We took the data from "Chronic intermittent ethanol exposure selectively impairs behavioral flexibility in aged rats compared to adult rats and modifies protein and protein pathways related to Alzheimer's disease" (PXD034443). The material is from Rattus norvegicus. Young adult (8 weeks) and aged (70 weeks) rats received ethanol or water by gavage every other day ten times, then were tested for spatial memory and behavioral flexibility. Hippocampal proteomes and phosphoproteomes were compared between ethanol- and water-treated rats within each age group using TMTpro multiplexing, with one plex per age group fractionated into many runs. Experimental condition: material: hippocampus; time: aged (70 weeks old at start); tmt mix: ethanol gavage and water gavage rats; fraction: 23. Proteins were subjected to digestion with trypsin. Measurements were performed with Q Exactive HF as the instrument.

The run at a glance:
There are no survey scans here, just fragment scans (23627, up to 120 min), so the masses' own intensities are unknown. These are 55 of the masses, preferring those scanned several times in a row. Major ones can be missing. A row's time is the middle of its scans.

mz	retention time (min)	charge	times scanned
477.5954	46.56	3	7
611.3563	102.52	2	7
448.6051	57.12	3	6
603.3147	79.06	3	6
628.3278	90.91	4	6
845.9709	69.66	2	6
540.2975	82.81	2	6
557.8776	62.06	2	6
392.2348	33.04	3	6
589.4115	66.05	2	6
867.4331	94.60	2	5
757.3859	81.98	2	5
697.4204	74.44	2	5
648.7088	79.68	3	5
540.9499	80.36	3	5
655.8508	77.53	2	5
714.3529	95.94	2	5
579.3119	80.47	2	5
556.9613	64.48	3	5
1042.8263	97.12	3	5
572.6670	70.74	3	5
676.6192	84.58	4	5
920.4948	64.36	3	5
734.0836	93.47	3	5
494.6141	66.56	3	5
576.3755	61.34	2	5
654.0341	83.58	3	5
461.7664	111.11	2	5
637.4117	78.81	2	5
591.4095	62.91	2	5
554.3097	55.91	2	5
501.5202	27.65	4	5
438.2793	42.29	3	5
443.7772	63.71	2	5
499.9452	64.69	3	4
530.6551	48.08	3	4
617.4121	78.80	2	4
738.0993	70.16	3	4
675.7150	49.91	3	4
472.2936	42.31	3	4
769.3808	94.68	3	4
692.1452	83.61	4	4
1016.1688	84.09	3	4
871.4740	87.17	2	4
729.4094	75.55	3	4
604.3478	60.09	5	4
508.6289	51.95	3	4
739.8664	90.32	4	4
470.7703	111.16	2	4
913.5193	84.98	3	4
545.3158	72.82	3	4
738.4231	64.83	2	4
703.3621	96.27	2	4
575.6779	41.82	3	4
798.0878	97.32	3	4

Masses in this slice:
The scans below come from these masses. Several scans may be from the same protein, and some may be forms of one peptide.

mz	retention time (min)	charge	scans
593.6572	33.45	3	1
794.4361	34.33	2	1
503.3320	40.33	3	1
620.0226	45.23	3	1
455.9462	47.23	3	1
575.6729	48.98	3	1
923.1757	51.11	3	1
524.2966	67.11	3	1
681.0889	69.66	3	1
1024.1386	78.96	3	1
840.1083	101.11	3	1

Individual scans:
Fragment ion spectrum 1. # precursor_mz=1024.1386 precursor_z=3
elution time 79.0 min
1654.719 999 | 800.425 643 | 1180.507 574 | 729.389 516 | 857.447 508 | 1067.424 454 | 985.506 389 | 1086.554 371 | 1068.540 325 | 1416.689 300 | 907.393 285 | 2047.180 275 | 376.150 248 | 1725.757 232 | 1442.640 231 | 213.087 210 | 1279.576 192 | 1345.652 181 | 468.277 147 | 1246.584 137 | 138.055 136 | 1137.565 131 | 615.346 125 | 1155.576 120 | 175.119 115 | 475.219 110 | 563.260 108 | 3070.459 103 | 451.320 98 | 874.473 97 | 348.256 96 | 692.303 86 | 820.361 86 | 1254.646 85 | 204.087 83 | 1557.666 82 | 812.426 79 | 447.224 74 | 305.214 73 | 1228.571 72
Ions assigned: 175.119 [y1 +R] | 563.260 [y4 +MQE] | 692.303 [y5 +E] | 820.361 [y6 +Q] | 907.393 [y7 +S] | 1067.424 [y8 +C(cam)] | 1180.507 [y9 +L] | 1279.576 [y10 +V] | 1442.640 [y11 +Y] | 1557.666 [y12 +D] | 1654.719 [y13 +P] | 1725.757 [y14 +A] | 468.277 [b1 +(tmtpro)-Y] | 615.346 [b2 +F] | 729.389 [b3 +N] | 800.425 [b4 +A] | 857.447 [b5 +G] | 985.506 [b6 +Q] | 1086.554 [b7 +T] | 1246.584 [b8 +C(cam)] | 1345.652 [b9 +V] | 1416.689 [b10 +A] | 1068.540 [b7-H2O] | 1228.571 [b8-H2O] | 213.087 [internal-PD] | 376.150 [internal-PDY] | 475.219 [internal-PDYV] | 305.214 [tag ion]
Top hit: (tmtpro)-YFNAGQTC(cam)VAPDYVLC(cam)SQEMQER
Certainty: 0.99
Source protein: Aldehyde dehydrogenase family 3 member B1 (Aldh3b1, Q5XI42)

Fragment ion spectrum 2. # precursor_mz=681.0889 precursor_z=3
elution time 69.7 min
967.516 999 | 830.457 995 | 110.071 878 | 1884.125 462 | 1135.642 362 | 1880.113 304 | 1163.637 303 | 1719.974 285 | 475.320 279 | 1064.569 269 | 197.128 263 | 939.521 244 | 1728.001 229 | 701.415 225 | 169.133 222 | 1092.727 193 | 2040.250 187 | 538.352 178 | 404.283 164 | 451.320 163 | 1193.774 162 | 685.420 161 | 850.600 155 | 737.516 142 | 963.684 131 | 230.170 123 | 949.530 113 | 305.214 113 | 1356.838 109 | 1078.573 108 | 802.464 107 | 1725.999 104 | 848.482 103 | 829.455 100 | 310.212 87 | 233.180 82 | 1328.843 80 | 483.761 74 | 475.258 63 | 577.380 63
Ions assigned: none made
Top hit: unassigned

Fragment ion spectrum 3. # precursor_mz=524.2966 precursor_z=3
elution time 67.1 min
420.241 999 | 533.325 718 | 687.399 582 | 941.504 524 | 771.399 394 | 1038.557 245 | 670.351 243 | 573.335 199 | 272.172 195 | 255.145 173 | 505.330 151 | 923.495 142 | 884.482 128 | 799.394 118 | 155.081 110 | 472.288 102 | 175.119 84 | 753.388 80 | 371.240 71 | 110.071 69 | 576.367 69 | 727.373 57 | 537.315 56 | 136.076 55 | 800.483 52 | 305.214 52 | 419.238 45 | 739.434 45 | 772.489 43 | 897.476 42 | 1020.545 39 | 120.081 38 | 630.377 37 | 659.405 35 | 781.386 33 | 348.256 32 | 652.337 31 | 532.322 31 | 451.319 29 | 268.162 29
Ions assigned: 175.119 [y1 +R] | 272.172 [y2 +P] | 371.240 [y3 +V] | 472.288 [y4 +T] | 573.335 [y5 +T] | 670.351 [y6 +D(-h2o)] | 771.399 [y7 +T] | 884.482 [y8 +L] | 941.504 [y9 +G] | 1038.557 [y10 +P] | 420.241 [b1 +(tmtpro)-D] | 533.325 [b2 +I] | 630.377 [b3 +P] | 687.399 [b4 +G] | 800.483 [b5 +L] | 255.145 [y2-NH3] | 652.337 [y6-H2O] | 753.388 [y7-H2O] | 923.495 [y9-H2O] | 1020.545 [y10-H2O] | 505.330 [a2] | 659.405 [a4] | 772.489 [a5] | 155.081 [internal-PG] | 305.214 [tag ion]
Top hit: (tmtpro)-DIPGLTD(-h2o)TTVPR
Certainty: 0.80
Other candidates: (tmtpro)-DIPGLTDT(-h2o)TVPR - 0.10; none of these - 0.10
Source protein: Small ribosomal subunit protein eS6 (Rps6, P62755)

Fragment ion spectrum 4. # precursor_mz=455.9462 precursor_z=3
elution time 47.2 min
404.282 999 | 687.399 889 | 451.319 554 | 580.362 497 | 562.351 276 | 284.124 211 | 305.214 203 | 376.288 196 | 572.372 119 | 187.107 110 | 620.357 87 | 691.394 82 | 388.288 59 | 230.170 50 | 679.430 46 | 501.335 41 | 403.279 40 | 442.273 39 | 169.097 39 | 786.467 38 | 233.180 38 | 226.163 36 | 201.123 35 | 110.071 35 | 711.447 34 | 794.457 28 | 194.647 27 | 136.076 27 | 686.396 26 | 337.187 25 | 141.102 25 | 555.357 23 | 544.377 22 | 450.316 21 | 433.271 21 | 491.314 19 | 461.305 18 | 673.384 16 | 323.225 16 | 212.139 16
Ions assigned: 451.319 [y1 +K(tmtpro)] | 226.163 [y1++] | 580.362 [y2 +E] | 679.430 [y3 +V] | 794.457 [y4 +D] | 404.282 [b1 +(tmtpro)-V] | 501.335 [b2 +P] | 572.372 [b3 +A] | 687.399 [b4 +D] | 786.467 [b5 +V] | 562.351 [y2-H2O] | 376.288 [a1] | 544.377 [a3] | 141.102 [internal-PA-CO] | 169.097 [internal-PA] | 284.124 [internal-PAD] | 305.214 [tag ion]
Top hit: (tmtpro)-VPADVEK(tmtpro)
Certainty: 0.99
Source protein: Sorting nexin-30 (Snx30, A0A0G2JUF2)

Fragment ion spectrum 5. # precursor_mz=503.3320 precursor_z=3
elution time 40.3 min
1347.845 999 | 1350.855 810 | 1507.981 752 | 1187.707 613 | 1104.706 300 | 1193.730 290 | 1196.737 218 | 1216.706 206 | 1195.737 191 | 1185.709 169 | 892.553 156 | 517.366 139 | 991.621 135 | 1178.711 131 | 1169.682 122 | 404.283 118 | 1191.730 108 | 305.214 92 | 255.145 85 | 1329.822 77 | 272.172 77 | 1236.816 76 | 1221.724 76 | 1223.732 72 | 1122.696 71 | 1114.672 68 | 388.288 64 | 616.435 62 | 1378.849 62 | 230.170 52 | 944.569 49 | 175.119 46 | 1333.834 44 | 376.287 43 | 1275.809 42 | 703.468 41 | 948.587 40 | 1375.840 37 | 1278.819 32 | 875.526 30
Ions assigned: 175.119 [y1 +R] | 272.172 [y2 +P] | 892.553 [y5 +STK(tmtpro)] | 991.621 [y6 +V] | 1104.706 [y7 +L] | 404.283 [b1 +(tmtpro)-V] | 517.366 [b2 +L] | 616.435 [b3 +V] | 703.468 [b4 +S] | 1236.816 [b6 +TK(tmtpro)] | 255.145 [y2-NH3] | 875.526 [y5-NH3] | 376.287 [a1] | 1507.981 [prec] | 305.214 [tag ion]
Top hit: (tmtpro)-VLVSTK(tmtpro)PR
Certainty: 0.99
Source protein: Phosphatidylinositol-3,4,5-trisphosphate-dependent Rac exchange factor 2 (Prex2, A0ABK0L6V7)

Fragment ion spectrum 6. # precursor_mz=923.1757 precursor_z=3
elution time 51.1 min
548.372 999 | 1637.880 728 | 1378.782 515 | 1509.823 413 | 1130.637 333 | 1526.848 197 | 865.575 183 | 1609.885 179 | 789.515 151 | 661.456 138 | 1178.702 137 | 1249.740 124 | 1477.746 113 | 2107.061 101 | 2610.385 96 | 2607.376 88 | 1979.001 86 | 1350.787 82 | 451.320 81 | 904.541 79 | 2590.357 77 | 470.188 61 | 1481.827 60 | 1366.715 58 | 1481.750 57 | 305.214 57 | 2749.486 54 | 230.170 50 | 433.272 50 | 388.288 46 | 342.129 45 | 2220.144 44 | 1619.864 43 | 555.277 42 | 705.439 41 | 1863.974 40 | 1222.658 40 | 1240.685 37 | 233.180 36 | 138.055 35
Ions assigned: 451.320 [y1 +K(tmtpro)] | 548.372 [y2 +P] | 661.456 [y3 +L] | 789.515 [y5 +GA] | 904.541 [y6 +D] | 1130.637 [y8 +PE] | 433.272 [b1 +(tmtpro)-Q] | 865.575 [b2 +K(tmtpro)] | 1178.702 [b5 +PSE] | 1249.740 [b6 +A] | 1378.782 [b7 +E] | 1509.823 [b8 +M] | 1637.880 [b9 +Q] | 1863.974 [b11 +PE] | 1979.001 [b12 +D] | 2107.061 [b14 +GA] | 2220.144 [b15 +L] | 1240.685 [y9-H2O] | 1619.864 [b9-H2O] | 1350.787 [a7] | 1481.827 [a8] | 1609.885 [a9] | 342.129 [internal-PED] | 470.188 [internal-QPED] | 305.214 [tag ion]
Top hit: (tmtpro)-QK(tmtpro)PSEAEMQPEDGALPK(tmtpro)
Certainty: 0.99
Source protein: A-kinase anchor protein 5 (Akap5, P24587)

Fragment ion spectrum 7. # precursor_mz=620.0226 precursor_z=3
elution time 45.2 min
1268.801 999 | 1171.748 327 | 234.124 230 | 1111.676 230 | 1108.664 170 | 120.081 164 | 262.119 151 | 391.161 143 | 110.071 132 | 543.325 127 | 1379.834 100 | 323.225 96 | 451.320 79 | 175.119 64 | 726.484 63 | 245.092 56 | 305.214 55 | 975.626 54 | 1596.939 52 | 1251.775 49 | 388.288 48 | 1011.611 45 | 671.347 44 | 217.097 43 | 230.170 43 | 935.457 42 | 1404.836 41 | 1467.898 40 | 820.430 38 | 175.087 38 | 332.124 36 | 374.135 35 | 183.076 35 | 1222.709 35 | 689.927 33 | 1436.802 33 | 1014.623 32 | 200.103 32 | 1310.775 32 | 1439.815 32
Ions assigned: 175.119 [y1 +R] | 543.325 [y5] | 975.626 [y6 +K(tmtpro)] | 1171.748 [y8 +PV] | 1268.801 [y9 +P] | 1467.898 [y11 +AQ] | 1596.939 [y12 +E] | 262.119 [b2 +NF] | 391.161 [b3 +E] | 1251.775 [y9-NH3] | 1379.834 [y10-NH3] | 689.927 [y10-H2O++] | 245.092 [b2-NH3] | 374.135 [b3-NH3] | 234.124 [a2] | 200.103 [internal-AQ] | 726.484 [internal-PPVK(tmtpro)] | 120.081 [imm(F)] | 305.214 [tag ion]
Top hit: NFEAQPPVK(tmtpro)PGLTR
Certainty: 0.99
Source protein: SAM and SH3 domain containing 1 (Sash1, A0A8I6GLI1)

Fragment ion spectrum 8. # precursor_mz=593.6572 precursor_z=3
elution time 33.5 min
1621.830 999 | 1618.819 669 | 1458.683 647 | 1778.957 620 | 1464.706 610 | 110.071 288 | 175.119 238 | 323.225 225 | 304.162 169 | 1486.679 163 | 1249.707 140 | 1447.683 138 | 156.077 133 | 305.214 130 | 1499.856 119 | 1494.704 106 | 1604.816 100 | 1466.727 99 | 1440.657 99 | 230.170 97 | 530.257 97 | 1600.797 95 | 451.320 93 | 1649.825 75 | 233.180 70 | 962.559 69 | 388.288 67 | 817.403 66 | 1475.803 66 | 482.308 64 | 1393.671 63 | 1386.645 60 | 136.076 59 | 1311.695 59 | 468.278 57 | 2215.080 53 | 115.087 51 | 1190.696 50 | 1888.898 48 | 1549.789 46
Ions assigned: 175.119 [y1 +R] | 304.162 [y2 +E] | 530.257 [y4 +PE] | 962.559 [y5 +K(tmtpro)] | 1311.695 [y8 +GYE] | 468.278 [b1 +(tmtpro)-Y] | 817.403 [b4 +GYE] | 1249.707 [b5 +K(tmtpro)] | 1475.803 [b7 +PE] | 1778.957 [prec] | 136.076 [imm(Y)] | 305.214 [tag ion]
Top hit: (tmtpro)-YGYEK(tmtpro)PEER
Certainty: 0.99
Source protein: Ubiquitin-conjugating enzyme E2 G1 (Ube2g1, P62255)

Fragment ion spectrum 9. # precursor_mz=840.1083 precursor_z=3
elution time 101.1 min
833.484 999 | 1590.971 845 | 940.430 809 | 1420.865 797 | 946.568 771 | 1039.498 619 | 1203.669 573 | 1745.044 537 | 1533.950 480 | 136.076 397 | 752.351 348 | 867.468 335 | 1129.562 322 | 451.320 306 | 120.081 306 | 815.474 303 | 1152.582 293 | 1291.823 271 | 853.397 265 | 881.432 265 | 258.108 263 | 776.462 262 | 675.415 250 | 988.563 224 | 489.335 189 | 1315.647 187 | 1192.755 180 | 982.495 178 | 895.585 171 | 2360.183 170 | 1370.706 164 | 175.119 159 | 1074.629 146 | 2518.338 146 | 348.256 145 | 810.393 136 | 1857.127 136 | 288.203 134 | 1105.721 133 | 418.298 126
Ions assigned: 175.119 [y1 +R] | 752.351 [y6] | 853.397 [y7 +T] | 940.430 [y8 +S] | 1039.498 [y9 +V] | 1152.582 [y10 +L] | 1315.647 [y11 +Y] | 418.298 [b1 +(tmtpro)-L] | 489.335 [b2 +A] | 675.415 [b3 +W] | 776.462 [b4 +T] | 833.484 [b5 +G] | 946.568 [b6 +I] | 1074.629 [b7 +Q] | 1203.669 [b8 +E] | 815.474 [b5-H2O] | 258.108 [internal-QE] | 120.081 [imm(F)] | 136.076 [imm(Y)]
Top hit: (tmtpro)-LAWTGIQEYLVSTGFNQMR
Certainty: 0.99
Source protein: Coronin-7 (Coro7, O35828)

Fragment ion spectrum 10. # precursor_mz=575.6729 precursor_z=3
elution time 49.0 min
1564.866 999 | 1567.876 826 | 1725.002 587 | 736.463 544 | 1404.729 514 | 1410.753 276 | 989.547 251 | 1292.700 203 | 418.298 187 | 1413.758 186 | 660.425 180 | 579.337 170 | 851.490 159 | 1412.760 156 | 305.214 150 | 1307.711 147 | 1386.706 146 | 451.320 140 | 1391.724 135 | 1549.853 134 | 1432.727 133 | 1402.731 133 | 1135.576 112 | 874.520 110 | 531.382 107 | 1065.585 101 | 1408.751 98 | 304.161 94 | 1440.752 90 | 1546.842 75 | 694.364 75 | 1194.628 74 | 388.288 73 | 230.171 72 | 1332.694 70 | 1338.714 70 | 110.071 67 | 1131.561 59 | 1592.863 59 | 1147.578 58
Ions assigned: 451.320 [y1 +K(tmtpro)] | 736.463 [y3 +ER] | 851.490 [y4 +D] | 1065.585 [y6 +VD] | 1194.628 [y7 +E] | 1307.711 [y8 +I] | 418.298 [b1 +(tmtpro)-L] | 531.382 [b2 +I] | 660.425 [b3 +E] | 874.520 [b5 +VD] | 989.547 [b6 +D] | 1725.002 [prec] | 305.214 [tag ion]
Top hit: (tmtpro)-LIEVDDERK(tmtpro)
Certainty: 0.99
Source protein: Small ribosomal subunit protein eS6 (Rps6, P62755)

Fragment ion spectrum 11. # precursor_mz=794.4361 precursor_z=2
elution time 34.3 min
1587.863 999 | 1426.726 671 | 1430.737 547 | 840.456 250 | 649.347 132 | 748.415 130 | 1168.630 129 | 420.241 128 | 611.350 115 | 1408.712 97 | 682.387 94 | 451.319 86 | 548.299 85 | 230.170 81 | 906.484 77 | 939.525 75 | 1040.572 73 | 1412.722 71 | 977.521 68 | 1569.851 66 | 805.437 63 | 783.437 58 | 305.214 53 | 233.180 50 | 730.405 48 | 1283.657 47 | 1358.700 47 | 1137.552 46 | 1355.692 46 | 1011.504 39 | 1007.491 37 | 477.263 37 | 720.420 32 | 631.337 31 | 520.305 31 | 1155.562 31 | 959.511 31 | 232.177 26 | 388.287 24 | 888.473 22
Ions assigned: 451.319 [y1 +K(tmtpro)] | 611.350 [y2 +C(cam)] | 682.387 [y3 +A] | 783.437 [y4 +T] | 840.456 [y5 +G] | 939.525 [y6 +V] | 1040.572 [y7 +T] | 1168.630 [y9 +GA] | 420.241 [b1 +(tmtpro)-D] | 477.263 [b2 +G] | 548.299 [b3 +A] | 649.347 [b4 +T] | 748.415 [b5 +V] | 805.437 [b6 +G] | 906.484 [b7 +T] | 977.521 [b8 +A] | 1137.552 [b9 +C(cam)] | 631.337 [b4-H2O] | 730.405 [b5-H2O] | 888.473 [b7-H2O] | 959.511 [b8-H2O] | 520.305 [a3] | 720.420 [a5] | 1587.863 [prec] | 305.214 [tag ion]
Top hit: (tmtpro)-DGATVGTAC(cam)K(tmtpro)
Certainty: 0.99
Source protein: Coronin-7 (Coro7, O35828)

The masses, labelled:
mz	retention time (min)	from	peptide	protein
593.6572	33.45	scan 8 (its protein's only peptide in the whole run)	(tmtpro)-YGYEK(tmtpro)PEER	Ube2g1 (rests on one peptide)
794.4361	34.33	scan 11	(tmtpro)-DGATVGTAC(cam)K(tmtpro)	Coro7
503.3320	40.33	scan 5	(tmtpro)-VLVSTK(tmtpro)PR	Prex2
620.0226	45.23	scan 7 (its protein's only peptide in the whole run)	NFEAQPPVK(tmtpro)PGLTR	Sash1 (rests on one peptide)
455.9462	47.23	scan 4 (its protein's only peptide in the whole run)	(tmtpro)-VPADVEK(tmtpro)	Snx30 (rests on one peptide)
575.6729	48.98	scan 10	(tmtpro)-LIEVDDERK(tmtpro)	Rps6
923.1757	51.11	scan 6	(tmtpro)-QK(tmtpro)PSEAEMQPEDGALPK(tmtpro)	Akap5
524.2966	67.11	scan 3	(tmtpro)-DIPGLTD(-h2o)TTVPR (site uncertain)	Rps6
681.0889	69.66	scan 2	unknown	-
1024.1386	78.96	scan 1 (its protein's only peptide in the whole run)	(tmtpro)-YFNAGQTC(cam)VAPDYVLC(cam)SQEMQER	Aldh3b1 (rests on one peptide)
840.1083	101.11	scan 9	(tmtpro)-LAWTGIQEYLVSTGFNQMR	Coro7

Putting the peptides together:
- Scans 3 and 10: 2 peptides of Small ribosomal subunit protein eS6 (Rps6, P62755). These scans cover residues 15-23 and 120-131 of its 249 residues.
- Scans 9 and 11: 2 peptides of Coronin-7 (Coro7, O35828). These scans cover residues 179-188 and 218-236 of its 922 residues.